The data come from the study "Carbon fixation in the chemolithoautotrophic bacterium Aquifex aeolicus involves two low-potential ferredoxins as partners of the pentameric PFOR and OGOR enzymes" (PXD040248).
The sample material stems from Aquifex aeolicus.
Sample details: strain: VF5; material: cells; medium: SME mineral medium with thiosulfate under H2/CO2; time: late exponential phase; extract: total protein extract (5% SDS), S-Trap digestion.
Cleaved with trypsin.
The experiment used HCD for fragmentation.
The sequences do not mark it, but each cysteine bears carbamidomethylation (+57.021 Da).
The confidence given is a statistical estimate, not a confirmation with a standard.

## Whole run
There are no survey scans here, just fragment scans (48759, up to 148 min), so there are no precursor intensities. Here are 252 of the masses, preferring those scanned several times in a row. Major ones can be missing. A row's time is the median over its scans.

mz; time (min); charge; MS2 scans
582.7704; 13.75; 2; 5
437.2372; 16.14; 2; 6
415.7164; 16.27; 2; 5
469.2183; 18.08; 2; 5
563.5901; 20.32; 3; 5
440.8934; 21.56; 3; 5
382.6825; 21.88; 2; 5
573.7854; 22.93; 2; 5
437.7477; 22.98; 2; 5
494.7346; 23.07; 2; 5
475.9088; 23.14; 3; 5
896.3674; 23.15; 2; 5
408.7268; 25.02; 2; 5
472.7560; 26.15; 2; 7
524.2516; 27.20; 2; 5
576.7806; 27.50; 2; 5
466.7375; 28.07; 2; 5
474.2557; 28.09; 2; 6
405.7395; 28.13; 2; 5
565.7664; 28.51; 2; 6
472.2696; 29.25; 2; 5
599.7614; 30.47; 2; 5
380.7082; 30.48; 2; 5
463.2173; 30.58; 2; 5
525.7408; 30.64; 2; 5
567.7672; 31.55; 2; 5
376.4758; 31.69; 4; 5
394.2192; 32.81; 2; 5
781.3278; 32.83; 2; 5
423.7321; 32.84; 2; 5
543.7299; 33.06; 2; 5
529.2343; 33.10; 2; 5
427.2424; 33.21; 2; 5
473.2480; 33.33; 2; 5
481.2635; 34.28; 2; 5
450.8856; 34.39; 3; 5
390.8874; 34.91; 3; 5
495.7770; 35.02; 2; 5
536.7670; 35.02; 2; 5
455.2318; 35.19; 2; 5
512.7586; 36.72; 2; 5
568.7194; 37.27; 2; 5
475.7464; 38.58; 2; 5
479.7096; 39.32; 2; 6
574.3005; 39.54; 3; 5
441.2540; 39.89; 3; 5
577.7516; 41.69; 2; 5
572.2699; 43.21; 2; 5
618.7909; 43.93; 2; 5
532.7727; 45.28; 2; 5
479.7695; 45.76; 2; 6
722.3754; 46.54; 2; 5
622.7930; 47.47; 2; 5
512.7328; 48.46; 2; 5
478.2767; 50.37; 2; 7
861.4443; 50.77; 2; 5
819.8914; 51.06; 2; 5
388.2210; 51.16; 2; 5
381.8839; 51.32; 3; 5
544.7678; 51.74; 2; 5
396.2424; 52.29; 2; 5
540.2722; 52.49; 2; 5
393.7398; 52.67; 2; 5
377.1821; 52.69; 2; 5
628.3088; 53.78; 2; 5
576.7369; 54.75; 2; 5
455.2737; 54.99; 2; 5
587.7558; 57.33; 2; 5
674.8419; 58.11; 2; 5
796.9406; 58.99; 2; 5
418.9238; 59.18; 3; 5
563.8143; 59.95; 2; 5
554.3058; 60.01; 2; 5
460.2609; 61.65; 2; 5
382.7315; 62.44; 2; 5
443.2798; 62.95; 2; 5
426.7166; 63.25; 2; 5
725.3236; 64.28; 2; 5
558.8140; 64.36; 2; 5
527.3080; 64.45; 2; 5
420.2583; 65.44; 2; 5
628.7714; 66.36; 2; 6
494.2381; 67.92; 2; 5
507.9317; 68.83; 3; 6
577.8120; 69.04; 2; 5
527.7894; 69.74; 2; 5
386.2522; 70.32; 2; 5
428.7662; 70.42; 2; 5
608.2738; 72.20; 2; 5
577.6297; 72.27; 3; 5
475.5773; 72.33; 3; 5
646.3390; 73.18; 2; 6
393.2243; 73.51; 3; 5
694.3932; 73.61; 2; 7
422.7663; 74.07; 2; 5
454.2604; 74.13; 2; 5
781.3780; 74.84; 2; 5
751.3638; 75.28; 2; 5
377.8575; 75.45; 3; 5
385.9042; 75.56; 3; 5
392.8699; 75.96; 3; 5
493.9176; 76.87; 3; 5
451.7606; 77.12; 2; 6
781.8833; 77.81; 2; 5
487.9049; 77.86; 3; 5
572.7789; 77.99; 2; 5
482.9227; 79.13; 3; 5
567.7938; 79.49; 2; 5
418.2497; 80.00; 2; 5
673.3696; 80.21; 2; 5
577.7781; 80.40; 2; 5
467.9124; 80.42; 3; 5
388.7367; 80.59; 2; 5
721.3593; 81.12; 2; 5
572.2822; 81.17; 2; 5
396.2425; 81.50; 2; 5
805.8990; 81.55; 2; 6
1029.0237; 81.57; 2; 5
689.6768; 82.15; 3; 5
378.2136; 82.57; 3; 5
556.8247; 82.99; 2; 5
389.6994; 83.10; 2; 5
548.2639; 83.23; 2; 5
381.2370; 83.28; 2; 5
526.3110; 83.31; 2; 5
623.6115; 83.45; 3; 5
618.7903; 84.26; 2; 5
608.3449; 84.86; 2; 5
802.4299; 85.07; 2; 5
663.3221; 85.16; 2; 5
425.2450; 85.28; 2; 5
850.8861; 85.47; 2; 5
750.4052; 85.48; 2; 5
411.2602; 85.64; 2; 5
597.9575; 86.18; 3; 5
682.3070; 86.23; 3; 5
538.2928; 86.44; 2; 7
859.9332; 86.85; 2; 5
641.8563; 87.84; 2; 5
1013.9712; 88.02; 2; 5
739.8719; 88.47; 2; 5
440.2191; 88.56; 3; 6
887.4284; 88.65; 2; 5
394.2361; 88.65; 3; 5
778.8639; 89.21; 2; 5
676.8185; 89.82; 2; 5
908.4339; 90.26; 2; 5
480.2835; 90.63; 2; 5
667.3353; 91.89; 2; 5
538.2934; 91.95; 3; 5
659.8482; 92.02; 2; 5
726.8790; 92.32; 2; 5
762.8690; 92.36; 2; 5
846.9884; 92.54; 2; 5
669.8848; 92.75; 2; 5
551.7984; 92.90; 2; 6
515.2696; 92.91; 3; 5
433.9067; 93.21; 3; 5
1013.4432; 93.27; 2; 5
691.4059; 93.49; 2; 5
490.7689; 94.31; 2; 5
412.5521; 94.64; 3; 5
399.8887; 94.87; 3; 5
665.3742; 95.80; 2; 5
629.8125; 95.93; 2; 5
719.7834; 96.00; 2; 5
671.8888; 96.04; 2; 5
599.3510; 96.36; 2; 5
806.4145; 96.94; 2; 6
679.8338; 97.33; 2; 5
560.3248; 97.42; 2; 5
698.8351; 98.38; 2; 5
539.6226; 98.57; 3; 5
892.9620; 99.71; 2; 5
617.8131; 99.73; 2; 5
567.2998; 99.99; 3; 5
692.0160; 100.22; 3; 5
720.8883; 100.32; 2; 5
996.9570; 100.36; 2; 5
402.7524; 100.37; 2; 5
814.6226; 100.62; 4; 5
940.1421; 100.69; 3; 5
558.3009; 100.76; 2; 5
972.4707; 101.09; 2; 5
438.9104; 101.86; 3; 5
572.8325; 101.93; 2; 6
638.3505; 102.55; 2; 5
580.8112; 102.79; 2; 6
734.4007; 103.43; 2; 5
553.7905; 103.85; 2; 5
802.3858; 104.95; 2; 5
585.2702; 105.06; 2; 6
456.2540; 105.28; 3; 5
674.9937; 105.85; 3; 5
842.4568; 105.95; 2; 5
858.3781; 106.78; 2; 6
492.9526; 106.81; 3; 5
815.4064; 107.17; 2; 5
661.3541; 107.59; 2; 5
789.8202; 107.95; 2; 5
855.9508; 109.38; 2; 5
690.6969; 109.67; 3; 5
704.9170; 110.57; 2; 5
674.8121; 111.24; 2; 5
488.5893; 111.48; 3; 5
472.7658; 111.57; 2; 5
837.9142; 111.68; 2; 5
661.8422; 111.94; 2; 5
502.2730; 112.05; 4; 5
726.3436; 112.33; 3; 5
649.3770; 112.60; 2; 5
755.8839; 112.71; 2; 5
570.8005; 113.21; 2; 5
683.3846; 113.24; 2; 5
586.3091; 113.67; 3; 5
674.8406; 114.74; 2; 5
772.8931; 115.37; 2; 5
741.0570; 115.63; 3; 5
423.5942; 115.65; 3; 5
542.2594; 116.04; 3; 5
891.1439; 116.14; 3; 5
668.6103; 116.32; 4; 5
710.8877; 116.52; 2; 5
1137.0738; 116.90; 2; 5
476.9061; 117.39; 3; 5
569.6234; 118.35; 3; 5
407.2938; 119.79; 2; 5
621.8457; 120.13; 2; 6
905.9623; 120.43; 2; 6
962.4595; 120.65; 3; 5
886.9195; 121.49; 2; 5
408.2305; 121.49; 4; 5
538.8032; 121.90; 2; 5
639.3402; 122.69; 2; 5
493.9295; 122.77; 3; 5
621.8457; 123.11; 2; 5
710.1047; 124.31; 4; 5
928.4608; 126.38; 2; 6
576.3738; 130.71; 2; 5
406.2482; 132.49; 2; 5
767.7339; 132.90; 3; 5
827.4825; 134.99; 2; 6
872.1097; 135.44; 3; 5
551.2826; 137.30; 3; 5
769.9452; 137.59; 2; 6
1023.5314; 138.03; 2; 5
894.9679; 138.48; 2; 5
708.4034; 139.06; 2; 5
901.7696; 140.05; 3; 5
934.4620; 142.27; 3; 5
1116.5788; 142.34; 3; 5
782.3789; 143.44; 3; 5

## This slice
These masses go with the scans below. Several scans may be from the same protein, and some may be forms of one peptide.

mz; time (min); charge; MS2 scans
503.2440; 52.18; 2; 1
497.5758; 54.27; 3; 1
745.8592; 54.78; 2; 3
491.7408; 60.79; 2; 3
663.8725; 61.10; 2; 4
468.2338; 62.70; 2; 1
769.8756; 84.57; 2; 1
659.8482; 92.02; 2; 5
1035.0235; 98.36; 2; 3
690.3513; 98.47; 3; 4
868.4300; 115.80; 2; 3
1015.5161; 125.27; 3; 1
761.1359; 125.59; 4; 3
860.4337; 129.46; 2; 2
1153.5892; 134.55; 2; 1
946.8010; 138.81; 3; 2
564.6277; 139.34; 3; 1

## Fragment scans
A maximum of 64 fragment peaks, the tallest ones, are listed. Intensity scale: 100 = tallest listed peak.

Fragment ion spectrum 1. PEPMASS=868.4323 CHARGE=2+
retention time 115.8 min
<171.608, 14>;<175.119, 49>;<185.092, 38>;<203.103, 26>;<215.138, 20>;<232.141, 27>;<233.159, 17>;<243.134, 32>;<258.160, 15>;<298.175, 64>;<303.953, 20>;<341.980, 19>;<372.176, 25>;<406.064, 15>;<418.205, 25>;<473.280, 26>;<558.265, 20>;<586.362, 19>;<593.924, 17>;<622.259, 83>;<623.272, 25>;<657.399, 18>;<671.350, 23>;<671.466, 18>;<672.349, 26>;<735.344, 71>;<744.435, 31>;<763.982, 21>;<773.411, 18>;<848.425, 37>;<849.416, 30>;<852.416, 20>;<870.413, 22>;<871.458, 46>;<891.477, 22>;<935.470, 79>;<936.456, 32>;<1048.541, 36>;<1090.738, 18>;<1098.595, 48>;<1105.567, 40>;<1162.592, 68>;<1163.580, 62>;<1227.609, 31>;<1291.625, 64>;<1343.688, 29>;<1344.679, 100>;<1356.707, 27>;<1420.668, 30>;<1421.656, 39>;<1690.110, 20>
Ranking:
#1 TTLEEGGLSIIGM(ox)GEGR (0.99)
Peak annotations:
y1 175.119
b2-H2O 185.092
b2 203.103
internal TL 215.138
y2 232.141
internal LE 243.134
b3-H2O 298.175
internal LEE 372.176
y4 418.205
y6-CH4SO 558.265
y6 622.259
y7-CH4SO 671.350
y7 735.344
y8 848.425
b9-H2O 870.413
y9-CH4SO 871.458
y9 935.470
y10 1048.541
y12-CH4SO 1098.595
y11 1105.567
y12 1162.592
y13 1291.625
y14 1420.668

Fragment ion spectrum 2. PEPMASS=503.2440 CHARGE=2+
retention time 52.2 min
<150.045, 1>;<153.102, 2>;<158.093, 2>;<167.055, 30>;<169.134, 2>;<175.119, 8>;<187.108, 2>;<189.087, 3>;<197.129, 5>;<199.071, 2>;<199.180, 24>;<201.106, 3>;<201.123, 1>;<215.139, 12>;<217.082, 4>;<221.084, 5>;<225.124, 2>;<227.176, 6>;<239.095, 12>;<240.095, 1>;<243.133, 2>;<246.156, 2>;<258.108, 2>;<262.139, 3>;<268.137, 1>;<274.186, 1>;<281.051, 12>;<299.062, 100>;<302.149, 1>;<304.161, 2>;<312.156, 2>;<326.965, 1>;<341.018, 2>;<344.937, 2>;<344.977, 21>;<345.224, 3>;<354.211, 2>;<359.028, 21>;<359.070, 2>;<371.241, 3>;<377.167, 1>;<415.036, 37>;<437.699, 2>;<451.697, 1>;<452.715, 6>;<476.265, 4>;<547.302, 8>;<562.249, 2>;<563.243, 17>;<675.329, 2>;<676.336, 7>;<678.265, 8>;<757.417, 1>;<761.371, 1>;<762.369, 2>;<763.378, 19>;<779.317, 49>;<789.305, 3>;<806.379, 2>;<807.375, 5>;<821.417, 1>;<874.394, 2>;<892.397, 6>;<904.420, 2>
Ranking: unknown

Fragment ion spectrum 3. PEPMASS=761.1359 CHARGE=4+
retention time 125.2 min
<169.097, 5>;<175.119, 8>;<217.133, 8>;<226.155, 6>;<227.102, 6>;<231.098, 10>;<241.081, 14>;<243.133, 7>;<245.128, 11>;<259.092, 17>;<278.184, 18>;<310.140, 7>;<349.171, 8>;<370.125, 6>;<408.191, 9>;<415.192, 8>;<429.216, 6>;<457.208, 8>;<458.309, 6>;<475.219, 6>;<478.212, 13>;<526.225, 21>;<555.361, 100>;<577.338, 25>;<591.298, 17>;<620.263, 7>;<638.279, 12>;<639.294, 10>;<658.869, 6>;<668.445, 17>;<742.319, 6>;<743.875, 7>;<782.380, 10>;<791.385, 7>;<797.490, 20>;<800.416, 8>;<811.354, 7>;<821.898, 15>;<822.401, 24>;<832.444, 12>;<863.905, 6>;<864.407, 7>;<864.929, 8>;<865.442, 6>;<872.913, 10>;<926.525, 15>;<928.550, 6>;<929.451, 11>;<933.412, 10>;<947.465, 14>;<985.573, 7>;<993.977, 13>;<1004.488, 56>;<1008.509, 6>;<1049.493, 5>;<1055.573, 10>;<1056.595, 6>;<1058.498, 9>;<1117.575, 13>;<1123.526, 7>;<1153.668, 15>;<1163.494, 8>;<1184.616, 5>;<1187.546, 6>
Ranking:
#1 EEPKEEPKPLSDTTYLEEEEIPAVIR (0.90)
Peak annotations:
internal PA 169.097
y1 175.119
internal PK 226.155
internal EP 227.102
a2 231.098
b2-H2O 241.081
internal LE 243.133
b2 259.092
y5++ 278.184
y4 458.309
y5 555.361
y6 668.445
b6 742.319
b14-H2O++ 782.380
b14++ 791.385
y7 797.490
b15-H2O++ 863.905
b15-NH3++ 864.407
b15++ 872.913
y8 926.525
b16++ 929.451
b17++ 993.977
b18-H2O++ 1049.493
y9 1055.573
b18++ 1058.498
y10 1184.616
b20++ 1187.546

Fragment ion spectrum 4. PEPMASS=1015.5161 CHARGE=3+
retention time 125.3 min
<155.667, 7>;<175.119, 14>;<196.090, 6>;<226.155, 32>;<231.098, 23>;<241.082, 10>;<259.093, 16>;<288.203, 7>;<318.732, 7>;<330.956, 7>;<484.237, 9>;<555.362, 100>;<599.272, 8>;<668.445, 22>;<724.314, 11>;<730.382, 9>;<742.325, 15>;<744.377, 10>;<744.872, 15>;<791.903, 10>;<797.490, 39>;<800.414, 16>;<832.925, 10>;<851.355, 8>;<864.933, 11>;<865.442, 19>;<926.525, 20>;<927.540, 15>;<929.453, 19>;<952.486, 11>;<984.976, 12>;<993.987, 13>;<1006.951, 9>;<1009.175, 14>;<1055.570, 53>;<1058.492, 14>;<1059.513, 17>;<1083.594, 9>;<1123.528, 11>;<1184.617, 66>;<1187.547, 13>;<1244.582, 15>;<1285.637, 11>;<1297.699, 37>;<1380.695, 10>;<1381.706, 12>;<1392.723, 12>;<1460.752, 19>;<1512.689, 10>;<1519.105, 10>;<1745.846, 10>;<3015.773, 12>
Ranking:
#1 EEPKEEPKPLSDTTYLEEEEIPAVIR isolated at M+3 (0.99)
Peak annotations:
y1 175.119
internal PK 226.155
a2 231.098
b2-H2O 241.082
b2 259.093
y2 288.203
b4 484.237
y5 555.362
y6 668.445
b6-H2O 724.314
b6 742.325
y7 797.490
y8 926.525
b16++ 929.453
b17-H2O++ 984.976
b17++ 993.987
y9 1055.570
b18++ 1058.492
y10 1184.617
b20++ 1187.547
y11 1297.699
y12 1460.752

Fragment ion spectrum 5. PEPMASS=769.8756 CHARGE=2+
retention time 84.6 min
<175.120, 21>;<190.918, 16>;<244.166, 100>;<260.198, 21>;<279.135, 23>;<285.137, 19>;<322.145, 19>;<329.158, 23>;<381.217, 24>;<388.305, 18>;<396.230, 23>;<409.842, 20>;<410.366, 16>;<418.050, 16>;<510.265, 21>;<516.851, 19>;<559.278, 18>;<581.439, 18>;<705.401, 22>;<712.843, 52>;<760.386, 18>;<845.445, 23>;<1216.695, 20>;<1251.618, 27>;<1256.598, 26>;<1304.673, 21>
Ranking: none found

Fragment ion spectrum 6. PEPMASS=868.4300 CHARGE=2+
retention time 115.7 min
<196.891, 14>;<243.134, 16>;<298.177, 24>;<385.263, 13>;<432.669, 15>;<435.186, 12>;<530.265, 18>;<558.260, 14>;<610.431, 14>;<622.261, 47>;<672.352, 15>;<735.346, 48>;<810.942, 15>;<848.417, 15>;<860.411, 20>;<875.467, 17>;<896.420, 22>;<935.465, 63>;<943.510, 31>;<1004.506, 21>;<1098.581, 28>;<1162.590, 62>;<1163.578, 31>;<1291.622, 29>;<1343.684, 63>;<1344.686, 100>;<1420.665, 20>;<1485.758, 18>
The same precursor as scan 1 and at about the same time. Recurring here: that scan's y6, y7, y8, y9, y12, y13 and y14.
Ranking:
#1 TTLEEGGLSIIGM(ox)GEGR (0.90)
Peak annotations:
b3-H2O 298.177
y6-CH4SO 558.260
y6 622.261
y7 735.346
y8 848.417
y9 935.465
y12 1162.590
y13 1291.622
y14 1420.665

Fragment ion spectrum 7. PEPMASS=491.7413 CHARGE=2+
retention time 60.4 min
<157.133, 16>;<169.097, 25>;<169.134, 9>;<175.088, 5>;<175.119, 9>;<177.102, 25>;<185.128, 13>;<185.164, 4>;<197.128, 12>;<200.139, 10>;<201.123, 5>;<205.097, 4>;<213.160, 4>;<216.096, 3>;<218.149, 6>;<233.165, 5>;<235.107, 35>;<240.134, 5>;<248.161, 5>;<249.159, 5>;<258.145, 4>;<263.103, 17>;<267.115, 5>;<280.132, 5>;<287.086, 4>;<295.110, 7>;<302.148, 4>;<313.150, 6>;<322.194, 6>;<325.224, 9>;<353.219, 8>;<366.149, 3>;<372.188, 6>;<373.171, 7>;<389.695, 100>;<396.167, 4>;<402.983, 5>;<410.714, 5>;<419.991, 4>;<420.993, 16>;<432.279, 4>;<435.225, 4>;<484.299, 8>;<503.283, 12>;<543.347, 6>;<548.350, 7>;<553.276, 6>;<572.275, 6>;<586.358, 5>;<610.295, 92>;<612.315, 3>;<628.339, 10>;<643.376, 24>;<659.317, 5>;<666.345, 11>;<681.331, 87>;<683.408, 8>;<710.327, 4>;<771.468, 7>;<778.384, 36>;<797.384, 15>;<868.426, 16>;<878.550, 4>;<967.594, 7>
Ranking:
#1 GFPAGGSFSR (0.99)
Peak annotations:
internal PA 169.097
y1 175.119
a2 177.102
b2 205.097
internal SF 235.107
b3 302.148
y8++ 389.695
y5 553.276
y6 610.295
y7 681.331
y8 778.384
Apparently also in the isolation window: DFIKPVKPNTIAK (3+), giving y2 218.149, b2 263.103, y4 432.279, y6 643.376, y7 771.468, y9 967.594

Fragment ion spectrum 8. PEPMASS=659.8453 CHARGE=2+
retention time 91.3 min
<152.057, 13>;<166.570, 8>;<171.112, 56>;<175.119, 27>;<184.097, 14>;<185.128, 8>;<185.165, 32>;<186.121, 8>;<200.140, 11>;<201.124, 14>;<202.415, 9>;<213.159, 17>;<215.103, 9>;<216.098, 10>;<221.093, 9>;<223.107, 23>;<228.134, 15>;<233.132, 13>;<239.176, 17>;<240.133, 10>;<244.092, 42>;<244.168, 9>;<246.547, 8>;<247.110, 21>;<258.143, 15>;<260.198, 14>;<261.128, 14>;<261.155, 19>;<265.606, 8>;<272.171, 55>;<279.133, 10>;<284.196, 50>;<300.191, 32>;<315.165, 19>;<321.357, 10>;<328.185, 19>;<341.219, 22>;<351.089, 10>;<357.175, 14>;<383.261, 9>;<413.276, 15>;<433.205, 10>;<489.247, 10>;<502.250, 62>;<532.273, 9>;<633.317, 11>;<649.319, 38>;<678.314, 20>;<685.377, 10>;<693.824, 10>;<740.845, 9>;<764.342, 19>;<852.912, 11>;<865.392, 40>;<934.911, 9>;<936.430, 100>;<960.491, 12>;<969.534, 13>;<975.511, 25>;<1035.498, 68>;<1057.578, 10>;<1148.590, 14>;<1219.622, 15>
Ranking:
#1 VAIVATDFPEEK (0.99)
Peak annotations:
b2 171.112
y2-H2O 258.143
b3 284.196
b4 383.261
y7++ 433.205
y4 502.250
y5 649.319
y6 764.342
y7 865.392
y8 936.430
y9 1035.498
y10 1148.590
y11 1219.622

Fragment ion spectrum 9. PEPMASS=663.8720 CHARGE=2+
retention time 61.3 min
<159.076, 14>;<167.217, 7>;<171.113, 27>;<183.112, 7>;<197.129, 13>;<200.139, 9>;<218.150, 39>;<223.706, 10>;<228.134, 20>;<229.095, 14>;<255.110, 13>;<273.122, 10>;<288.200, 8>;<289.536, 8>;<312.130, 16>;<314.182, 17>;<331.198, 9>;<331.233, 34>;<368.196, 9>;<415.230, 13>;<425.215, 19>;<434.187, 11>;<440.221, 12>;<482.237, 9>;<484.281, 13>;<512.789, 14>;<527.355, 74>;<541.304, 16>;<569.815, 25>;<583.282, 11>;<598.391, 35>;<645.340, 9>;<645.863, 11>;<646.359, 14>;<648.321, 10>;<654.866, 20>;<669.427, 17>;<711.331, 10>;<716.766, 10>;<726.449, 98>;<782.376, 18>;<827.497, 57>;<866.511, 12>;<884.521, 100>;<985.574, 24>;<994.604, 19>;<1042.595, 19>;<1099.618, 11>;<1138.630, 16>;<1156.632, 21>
Ranking:
#1 GLGGGTGTGAAPVIAK (0.99)
Peak annotations:
internal GT 159.076
b2 171.113
internal PV 197.129
a3 200.139
y2 218.150
b3 228.134
y3 331.233
b6-H2O 425.215
b7-H2O 482.237
y11-H2O++ 484.281
y12-H2O++ 512.789
y5 527.355
y13-H2O++ 541.304
y14-H2O++ 569.815
b8-H2O 583.282
y6 598.391
precursor-H2O++ 654.866
y7 669.427
y8 726.449
b11-H2O 782.376
y9 827.497
y10-H2O 866.511
y10 884.521
y11 985.574
y12 1042.595
y13 1099.618
y14-H2O 1138.630
y14 1156.632

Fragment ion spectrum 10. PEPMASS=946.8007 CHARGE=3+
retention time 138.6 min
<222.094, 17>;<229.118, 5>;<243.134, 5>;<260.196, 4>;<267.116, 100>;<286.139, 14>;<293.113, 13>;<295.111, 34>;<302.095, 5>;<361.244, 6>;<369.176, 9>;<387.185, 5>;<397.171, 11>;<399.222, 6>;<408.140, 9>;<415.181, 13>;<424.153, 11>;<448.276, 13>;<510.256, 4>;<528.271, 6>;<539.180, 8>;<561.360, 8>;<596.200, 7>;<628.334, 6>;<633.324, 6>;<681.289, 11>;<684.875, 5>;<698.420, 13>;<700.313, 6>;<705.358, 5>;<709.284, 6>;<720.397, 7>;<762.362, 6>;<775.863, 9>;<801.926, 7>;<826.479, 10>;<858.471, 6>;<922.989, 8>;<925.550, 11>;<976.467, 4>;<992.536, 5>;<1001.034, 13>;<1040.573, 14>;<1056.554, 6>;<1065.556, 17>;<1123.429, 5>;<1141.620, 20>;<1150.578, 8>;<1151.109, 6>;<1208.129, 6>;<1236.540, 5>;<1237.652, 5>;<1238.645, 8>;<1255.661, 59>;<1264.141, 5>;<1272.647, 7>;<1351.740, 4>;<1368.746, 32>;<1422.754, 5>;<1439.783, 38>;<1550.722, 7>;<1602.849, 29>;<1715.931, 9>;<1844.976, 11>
Ranking:
#1 MYEDGIEGVELYAINTDVQHLSTLK (0.99)
Peak annotations:
internal VE 229.118
internal IE 243.134
y2 260.196
a2 267.116
internal DGI 286.139
internal YE 293.113
b2 295.111
y3 361.244
internal IEGV 399.222
internal YED 408.140
internal EDGI 415.181
b3 424.153
y4 448.276
b4 539.180
y5 561.360
b5 596.200
y11++ 628.334
a6 681.289
y12++ 684.875
y6 698.420
b6 709.284
y13++ 720.397
y14++ 801.926
y7 826.479
y15++ 858.471
y16++ 922.989
y8 925.550
y18++ 1001.034
y9 1040.573
y19-H2O++ 1056.554
y19++ 1065.556
y10 1141.620
y22++ 1208.129
b11 1236.540
y11-H2O 1237.652
y11-NH3 1238.645
y11 1255.661
y23-NH3++ 1264.141
y23++ 1272.647
y12 1368.746
y13-NH3 1422.754
y13 1439.783
y14 1602.849
y15 1715.931
y16 1844.976

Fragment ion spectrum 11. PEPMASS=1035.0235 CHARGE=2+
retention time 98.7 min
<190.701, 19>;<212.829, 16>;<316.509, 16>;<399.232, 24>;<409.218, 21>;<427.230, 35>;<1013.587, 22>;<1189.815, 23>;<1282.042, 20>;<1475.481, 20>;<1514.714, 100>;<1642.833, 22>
Ranking:
#1 GLGAGAKPEVGEEAALEDIDK (0.60)
Peak annotations:
a6 399.232
b6-H2O 409.218
b6 427.230
y14 1514.714
y15 1642.833

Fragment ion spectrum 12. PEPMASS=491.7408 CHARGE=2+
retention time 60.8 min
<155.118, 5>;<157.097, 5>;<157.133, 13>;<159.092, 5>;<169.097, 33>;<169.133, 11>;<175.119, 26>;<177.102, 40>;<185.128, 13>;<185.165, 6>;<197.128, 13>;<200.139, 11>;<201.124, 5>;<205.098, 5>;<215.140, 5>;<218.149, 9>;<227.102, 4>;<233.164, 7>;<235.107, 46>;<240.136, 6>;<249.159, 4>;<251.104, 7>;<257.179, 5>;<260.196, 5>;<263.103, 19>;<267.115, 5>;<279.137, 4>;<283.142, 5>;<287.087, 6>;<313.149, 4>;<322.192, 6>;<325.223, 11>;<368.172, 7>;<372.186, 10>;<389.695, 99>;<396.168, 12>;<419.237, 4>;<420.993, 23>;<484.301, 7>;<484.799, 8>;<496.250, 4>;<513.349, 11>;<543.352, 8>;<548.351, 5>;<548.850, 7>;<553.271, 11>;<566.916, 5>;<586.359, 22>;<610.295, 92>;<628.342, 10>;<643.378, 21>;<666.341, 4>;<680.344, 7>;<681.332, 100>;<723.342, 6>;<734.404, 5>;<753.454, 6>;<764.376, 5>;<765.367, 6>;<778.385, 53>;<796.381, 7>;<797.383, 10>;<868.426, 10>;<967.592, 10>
The same precursor as scan 7 and at about the same time. Shared peaks include that scan's b2, y1, y5, y6, y7, y8 and y8++.
Ranking:
#1 GFPAGGSFSR (0.99)
Peak annotations:
internal PA 169.097
y1 175.119
a2 177.102
b2 205.098
internal SF 235.107
internal PAGG 283.142
y8++ 389.695
y4 496.250
y5 553.271
y6 610.295
y7 681.332
y8 778.385

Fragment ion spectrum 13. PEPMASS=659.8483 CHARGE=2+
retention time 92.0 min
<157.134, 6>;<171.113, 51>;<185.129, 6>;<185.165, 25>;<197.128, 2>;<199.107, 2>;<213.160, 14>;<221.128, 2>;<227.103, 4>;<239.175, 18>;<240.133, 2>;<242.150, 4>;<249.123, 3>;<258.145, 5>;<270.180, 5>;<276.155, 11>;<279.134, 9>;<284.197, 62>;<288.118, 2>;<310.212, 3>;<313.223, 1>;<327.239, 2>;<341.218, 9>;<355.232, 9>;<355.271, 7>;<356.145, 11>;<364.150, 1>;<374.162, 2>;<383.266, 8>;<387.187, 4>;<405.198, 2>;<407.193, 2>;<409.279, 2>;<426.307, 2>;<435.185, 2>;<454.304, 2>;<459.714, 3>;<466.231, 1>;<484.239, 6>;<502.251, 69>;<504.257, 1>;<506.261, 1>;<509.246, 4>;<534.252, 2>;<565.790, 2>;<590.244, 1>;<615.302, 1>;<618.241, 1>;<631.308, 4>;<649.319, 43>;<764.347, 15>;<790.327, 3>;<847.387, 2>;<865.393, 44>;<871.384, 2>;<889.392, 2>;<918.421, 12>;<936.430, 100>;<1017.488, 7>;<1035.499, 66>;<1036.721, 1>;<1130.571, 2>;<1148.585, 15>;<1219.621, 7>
Same precursor as scan 8. The peaks in common include scan 8's y4, y5, y6, y7, y8, y9, y10 and y11.
Ranking:
#1 VAIVATDFPEEK (0.99)
Peak annotations:
internal AI-CO 157.134
b2 171.113
internal AI 185.129
internal IV-CO 185.165
internal PE-CO 199.107
internal IV 213.160
internal PE 227.103
y2-H2O 258.145
y2 276.155
b3 284.197
internal ATD 288.118
internal AIVA 355.232
a4 355.271
internal PEE 356.145
internal TDF 364.150
y6-NH3++ 374.162
b4 383.266
y3-H2O 387.187
y3 405.198
a5 426.307
internal ATDF 435.185
b5 454.304
y8-H2O++ 459.714
y4-H2O 484.239
y4 502.251
y9-H2O++ 509.246
y10-H2O++ 565.790
y5-H2O 631.308
y5 649.319
y6 764.347
y7-H2O 847.387
y7 865.393
y8-H2O 918.421
y8 936.430
y9-H2O 1017.488
y9 1035.499
y10-H2O 1130.571
y10 1148.585
y11 1219.621

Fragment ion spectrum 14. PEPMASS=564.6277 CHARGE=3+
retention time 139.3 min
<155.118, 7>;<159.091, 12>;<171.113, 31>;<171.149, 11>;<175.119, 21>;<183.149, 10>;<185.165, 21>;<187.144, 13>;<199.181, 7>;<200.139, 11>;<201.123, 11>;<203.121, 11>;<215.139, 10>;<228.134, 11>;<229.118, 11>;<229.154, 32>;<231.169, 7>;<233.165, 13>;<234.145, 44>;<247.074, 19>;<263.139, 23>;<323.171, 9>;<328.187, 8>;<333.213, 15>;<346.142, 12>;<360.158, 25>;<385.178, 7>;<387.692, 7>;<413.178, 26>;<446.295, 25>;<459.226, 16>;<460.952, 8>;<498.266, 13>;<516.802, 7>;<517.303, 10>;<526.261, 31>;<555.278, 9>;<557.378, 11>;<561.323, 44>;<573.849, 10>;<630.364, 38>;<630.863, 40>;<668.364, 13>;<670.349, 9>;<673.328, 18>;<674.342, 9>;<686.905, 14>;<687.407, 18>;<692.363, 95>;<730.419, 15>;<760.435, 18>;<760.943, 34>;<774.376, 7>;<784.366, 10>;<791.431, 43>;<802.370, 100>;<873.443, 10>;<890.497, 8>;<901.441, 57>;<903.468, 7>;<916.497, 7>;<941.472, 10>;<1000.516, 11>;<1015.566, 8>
Ranking:
#1 SSTHIFEVVMDLVSK (0.99)
Peak annotations:
internal EV-CO 201.123
y4-NH3++ 215.139
internal EV 229.118
y2 234.145
internal MD 247.074
internal EVV 328.187
y3 333.213
internal VMD 346.142
internal MDL 360.158
b4 413.178
y4 446.295
internal EVVM 459.226
a5 498.266
b5 526.261
y5 561.323
b6 673.328
y6 692.363
a7 774.376
b7-H2O 784.366
y7 791.431
b7 802.370
a8 873.443
y8 890.497
b8 901.441
b9 1000.516

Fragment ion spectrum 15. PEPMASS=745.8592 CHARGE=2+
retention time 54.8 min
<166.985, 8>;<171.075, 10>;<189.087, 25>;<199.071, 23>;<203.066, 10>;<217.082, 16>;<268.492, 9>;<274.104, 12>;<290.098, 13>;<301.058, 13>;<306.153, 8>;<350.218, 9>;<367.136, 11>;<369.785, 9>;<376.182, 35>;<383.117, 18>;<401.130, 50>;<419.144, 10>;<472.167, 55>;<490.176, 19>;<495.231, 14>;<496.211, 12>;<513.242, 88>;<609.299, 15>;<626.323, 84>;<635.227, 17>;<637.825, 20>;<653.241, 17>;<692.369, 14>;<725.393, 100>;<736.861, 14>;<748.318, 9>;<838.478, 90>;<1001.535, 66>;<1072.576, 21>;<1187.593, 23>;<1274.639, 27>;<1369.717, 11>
Ranking:
#1 ESSDAYIVIHNDK (0.99)
Peak annotations:
a2 189.087
b2-H2O 199.071
internal SD 203.066
b2 217.082
internal SDA 274.104
internal SSD 290.098
internal VIH 350.218
internal HND 367.136
y3 376.182
b4-H2O 401.130
b4 419.144
b5-H2O 472.167
b5 490.176
y4-H2O 495.231
y4-NH3 496.211
y4 513.242
y5-NH3 609.299
y5 626.323
b6-H2O 635.227
y11++ 637.825
b6 653.241
y6 725.393
precursor-H2O++ 736.861
b7-H2O 748.318
y7 838.478
y8 1001.535
y9 1072.576
y10 1187.593
y11 1274.639

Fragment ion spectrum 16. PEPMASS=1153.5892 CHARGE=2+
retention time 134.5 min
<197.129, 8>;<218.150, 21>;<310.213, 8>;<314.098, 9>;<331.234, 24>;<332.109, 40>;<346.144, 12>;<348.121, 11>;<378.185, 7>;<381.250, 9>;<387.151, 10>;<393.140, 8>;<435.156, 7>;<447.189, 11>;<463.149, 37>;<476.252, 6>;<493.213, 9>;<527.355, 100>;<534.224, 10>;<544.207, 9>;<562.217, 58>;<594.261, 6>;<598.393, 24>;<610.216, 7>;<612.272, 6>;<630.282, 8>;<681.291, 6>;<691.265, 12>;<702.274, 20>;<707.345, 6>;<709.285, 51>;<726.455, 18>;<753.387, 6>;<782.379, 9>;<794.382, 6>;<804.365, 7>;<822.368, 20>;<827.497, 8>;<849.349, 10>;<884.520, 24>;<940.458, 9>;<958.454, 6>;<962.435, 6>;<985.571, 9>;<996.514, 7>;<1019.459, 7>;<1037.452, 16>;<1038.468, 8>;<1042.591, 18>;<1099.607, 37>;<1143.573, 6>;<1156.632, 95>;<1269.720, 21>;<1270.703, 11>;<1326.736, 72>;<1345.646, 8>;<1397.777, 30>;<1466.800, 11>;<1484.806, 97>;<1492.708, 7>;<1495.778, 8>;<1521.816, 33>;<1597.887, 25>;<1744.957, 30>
Compared with scan 9, this peptide measures about 979.43 Da heavier. Shared peaks include that scan's y6, y8, y9, y10, y11, y12, y13 and y14.
Ranking:
#1 DTDMVFISAGLGGGTGTGAAPVIAK (0.99)
Peak annotations:
internal PV 197.129
y2 218.150
internal PVI 310.213
b3-H2O 314.098
y3 331.234
b3 332.109
internal DMV 346.144
internal TDM 348.121
internal MVF 378.185
internal APVI 381.250
a4 435.156
internal TDMV 447.189
b4 463.149
internal DMVF 493.213
y5 527.355
a5 534.224
b5-H2O 544.207
b5 562.217
y6 598.393
a6 681.291
b6 709.285
y8 726.455
b7-H2O 804.365
b7 822.368
y9 827.497
y10 884.520
b9-H2O 962.435
y11 985.571
b10-H2O 1019.459
b10 1037.452
y12 1042.591
y13 1099.607
y14 1156.632
y15 1269.720
y16 1326.736
y17 1397.777
y18-H2O 1466.800
y18 1484.806
y19 1597.887
y20 1744.957

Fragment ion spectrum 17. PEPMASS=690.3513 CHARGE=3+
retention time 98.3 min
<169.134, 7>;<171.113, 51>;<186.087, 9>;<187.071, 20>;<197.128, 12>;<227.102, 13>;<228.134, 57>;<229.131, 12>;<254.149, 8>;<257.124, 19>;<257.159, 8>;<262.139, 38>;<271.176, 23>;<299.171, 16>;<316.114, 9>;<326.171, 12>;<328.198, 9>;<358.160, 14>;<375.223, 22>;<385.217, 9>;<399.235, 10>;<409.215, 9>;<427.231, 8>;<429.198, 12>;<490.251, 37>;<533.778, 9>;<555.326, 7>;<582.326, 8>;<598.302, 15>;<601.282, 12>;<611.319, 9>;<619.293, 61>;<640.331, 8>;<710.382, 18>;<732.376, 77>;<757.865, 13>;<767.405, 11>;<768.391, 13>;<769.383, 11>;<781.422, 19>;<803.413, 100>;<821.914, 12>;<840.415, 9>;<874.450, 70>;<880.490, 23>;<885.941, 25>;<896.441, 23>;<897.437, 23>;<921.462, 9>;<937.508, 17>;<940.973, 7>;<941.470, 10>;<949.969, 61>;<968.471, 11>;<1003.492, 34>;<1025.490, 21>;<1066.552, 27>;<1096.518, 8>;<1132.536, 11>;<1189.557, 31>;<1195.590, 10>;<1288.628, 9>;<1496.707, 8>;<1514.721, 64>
Ranking:
#1 GLGAGAKPEVGEEAALEDIDK (0.99)
Peak annotations:
b2 171.113
internal GAG 186.087
internal GE 187.071
internal PE 227.102
b3 228.134
internal GAGA 257.124
internal GAK 257.159
y2 262.139
a4 271.176
b4 299.171
internal GEE 316.114
internal PEV 326.171
internal AGAK 328.198
internal LED 358.160
y3 375.223
a6 399.235
b6-H2O 409.215
b6 427.231
internal ALED 429.198
y4 490.251
b12++ 533.778
b7 555.326
b13++ 598.302
y5-H2O 601.282
y5 619.293
y6 732.376
y14++ 757.865
b9 781.422
y7 803.413
y15++ 821.914
y8 874.450
b10 880.490
y17++ 885.941
y18++ 921.462
b11 937.508
y19-H2O++ 940.973
y19-H2O++ 13C 941.470
y19++ 949.969
y9 1003.492
b12 1066.552
y10 1132.536
y11 1189.557
b13 1195.590
y12 1288.628
y14-H2O 1496.707
y14 1514.721

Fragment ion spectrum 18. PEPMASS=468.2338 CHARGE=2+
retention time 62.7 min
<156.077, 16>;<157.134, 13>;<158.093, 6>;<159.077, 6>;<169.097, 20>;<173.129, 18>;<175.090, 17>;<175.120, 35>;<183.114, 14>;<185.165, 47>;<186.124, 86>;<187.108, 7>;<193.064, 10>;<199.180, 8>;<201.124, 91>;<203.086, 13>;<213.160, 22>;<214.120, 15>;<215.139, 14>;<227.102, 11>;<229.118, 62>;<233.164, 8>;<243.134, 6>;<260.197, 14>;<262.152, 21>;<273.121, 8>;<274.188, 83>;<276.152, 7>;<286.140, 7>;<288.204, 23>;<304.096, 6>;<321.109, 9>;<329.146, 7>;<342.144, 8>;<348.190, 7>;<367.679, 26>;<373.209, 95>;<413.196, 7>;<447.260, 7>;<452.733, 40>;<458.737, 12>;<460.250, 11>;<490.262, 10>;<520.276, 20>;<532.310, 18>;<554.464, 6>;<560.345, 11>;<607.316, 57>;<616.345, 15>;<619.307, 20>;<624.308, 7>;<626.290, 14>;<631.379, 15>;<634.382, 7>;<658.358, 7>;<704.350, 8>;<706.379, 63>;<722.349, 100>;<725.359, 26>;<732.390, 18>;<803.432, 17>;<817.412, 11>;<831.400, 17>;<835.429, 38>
Ranking:
#1 NVDFADVR (0.98)
Peak annotations:
y1-NH3 158.093
y1 175.120
a2 186.124
b2 214.120
y2 274.188
internal ADV 286.140
b3 329.146
y4 460.250
y5 607.316
y6 722.349

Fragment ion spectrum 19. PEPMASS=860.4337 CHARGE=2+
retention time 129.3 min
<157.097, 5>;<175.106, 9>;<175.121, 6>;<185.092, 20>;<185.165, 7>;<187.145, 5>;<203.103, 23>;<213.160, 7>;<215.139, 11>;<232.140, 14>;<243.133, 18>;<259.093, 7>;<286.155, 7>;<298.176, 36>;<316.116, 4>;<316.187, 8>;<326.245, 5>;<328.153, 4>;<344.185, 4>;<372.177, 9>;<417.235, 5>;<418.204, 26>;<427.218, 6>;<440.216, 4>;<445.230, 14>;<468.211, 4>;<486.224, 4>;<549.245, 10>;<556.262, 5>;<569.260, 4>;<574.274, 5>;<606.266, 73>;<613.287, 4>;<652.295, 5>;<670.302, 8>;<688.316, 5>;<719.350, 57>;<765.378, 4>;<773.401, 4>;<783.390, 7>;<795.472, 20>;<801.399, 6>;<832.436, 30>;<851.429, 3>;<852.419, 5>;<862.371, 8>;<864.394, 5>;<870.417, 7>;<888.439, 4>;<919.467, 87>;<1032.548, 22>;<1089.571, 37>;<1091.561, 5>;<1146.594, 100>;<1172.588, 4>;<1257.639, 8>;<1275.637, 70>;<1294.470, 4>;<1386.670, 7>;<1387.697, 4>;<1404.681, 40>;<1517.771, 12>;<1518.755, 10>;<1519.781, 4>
Against scan 6, the neutral mass is about 15.99 Da lighter. Moved by the same mass: scan 6's y6 to 606.266, y7 to 719.350, y8 to 832.436, y9 to 919.467, y12 to 1146.594.
Ranking:
#1 TTLEEGGLSIIGMGEGR (0.99)
Peak annotations:
a2 175.106
y1 175.121
b2-H2O 185.092
internal TL-CO 187.145
b2 203.103
internal TL 215.139
y2 232.140
internal LE 243.133
internal EE 259.093
b3-H2O 298.176
internal EEG 316.116
b3 316.187
internal LEE 372.177
a4 417.235
y4 418.204
b4-H2O 427.218
b4 445.230
y5 549.245
b5-H2O 556.262
b5 574.274
y6 606.266
b6-H2O 613.287
b7-H2O 670.302
b7 688.316
y7 719.350
a8 773.401
b8-H2O 783.390
b8 801.399
y8 832.436
precursor-H2O++ 851.429
b9-H2O 870.417
b9 888.439
y9 919.467
y10 1032.548
y11 1089.571
y12 1146.594
y13 1275.637
y14-H2O 1386.670
y14 1404.681
y15 1517.771

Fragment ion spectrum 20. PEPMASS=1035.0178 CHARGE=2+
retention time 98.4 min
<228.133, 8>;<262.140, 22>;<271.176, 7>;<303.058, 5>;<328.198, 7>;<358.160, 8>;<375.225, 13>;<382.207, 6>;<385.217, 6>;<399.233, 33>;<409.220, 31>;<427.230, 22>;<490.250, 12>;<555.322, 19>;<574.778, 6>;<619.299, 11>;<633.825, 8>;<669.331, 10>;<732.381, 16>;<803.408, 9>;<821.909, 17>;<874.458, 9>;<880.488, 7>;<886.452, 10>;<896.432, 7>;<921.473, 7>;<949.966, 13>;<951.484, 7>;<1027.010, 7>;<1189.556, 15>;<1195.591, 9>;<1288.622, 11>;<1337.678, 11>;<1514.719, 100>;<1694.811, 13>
The same neutral mass as scan 17, in a different charge state and at about the same time. Shared peaks include scan 17's y7, y8, y11, y12, y14, y15++, y18++ and y19++.
Ranking:
#1 GLGAGAKPEVGEEAALEDIDK (0.90)
Peak annotations:
b3 228.133
y2 262.140
internal AGAK 328.198
internal LED 358.160
y3 375.225
a6 399.233
b6-H2O 409.220
b6 427.230
y4 490.250
b7 555.322
y5 619.299
b14++ 633.825
b15++ 669.331
y6 732.381
y7 803.408
y15++ 821.909
y8 874.458
b10 880.488
y18++ 921.473
y19++ 949.966
y11 1189.556
b13 1195.591
y12 1288.622
b15 1337.678
y14 1514.719
b18 1694.811

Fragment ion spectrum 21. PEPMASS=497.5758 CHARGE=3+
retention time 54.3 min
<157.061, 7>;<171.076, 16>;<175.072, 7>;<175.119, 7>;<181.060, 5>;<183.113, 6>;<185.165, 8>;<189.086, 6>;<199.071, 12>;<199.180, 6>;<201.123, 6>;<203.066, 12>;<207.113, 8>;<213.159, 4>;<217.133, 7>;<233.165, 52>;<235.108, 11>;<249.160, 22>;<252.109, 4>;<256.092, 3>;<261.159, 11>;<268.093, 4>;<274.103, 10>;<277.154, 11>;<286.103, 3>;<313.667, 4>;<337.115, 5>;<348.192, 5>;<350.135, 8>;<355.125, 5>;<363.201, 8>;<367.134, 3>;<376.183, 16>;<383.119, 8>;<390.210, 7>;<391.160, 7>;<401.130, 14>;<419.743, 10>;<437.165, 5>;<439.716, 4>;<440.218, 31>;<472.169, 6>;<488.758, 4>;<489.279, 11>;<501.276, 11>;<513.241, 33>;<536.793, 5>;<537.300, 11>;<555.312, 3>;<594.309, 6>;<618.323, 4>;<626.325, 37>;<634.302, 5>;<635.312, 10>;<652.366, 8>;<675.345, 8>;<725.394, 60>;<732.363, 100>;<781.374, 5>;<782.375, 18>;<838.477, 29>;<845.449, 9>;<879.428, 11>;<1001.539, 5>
The same neutral mass as scan 15, in a different charge state. Recurring here: that scan's y3, y4, y5, y6, y7 and y8.
Ranking:
#1 ESSDAYIVIHNDK (0.99)
Peak annotations:
a2 189.086
b2-H2O 199.071
internal SDA-H2O 256.092
internal SDA 274.103
b3-H2O 286.103
y5++ 313.667
internal AYI 348.192
internal DAY 350.135
y6++ 363.201
internal HND 367.134
y3 376.183
b4-H2O 401.130
y7++ 419.743
internal SDAY 437.165
b5-H2O 472.169
y8++ 501.276
y4 513.241
y9++ 536.793
y10++ 594.309
y5 626.325
y6 725.394
y7 838.477
y8 1001.539
Apparently also in the isolation window: FLGGEVSGAR (2+), giving y1 175.119, b2 261.159, y4 390.210, y5 489.279, y6 618.323, y7 675.345, y8 732.363, y9 845.449

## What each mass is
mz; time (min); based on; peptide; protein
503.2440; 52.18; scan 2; unknown; -
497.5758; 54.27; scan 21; ESSDAYIVIHNDK; ftsZ
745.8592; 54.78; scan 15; ESSDAYIVIHNDK; ftsZ
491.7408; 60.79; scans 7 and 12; GFPAGGSFSR; hvsT
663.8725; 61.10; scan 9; GLGGGTGTGAAPVIAK; ftsZ
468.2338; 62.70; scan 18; NVDFADVR; ftsZ
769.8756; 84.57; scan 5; unknown; -
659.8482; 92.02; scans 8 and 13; VAIVATDFPEEK; ftsZ
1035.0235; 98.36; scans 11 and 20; GLGAGAKPEVGEEAALEDIDK; ftsZ
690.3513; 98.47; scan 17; GLGAGAKPEVGEEAALEDIDK; ftsZ
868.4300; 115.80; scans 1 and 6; TTLEEGGLSIIGM(ox)GEGR; ftsZ
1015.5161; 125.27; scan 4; EEPKEEPKPLSDTTYLEEEEIPAVIR isolated at M+3; ftsZ
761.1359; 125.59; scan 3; EEPKEEPKPLSDTTYLEEEEIPAVIR; ftsZ
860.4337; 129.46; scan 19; TTLEEGGLSIIGMGEGR; ftsZ
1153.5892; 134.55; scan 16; DTDMVFISAGLGGGTGTGAAPVIAK; ftsZ
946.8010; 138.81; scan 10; MYEDGIEGVELYAINTDVQHLSTLK; ftsZ
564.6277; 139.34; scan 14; SSTHIFEVVMDLVSK; hvsT

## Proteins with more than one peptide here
- Scans 1, 3, 4, 6, 8, 9, 10, 13, 15, 16, 17, 18, 19, 20 and 21: 9 peptides of Cell division protein FtsZ (ftsZ, O66809). These scans cover residues 26-50, 64-84, 91-115, 152-164, 204-228, 305-316 and 335-360 of its 367 residues. Scan 11 may belong here too.
- Scans 7, 12 and 14: 2 peptides of High affinity sulfate transporter (hvsT, O67306). These scans cover residues 173-187 and 317-326 of its 605 residues.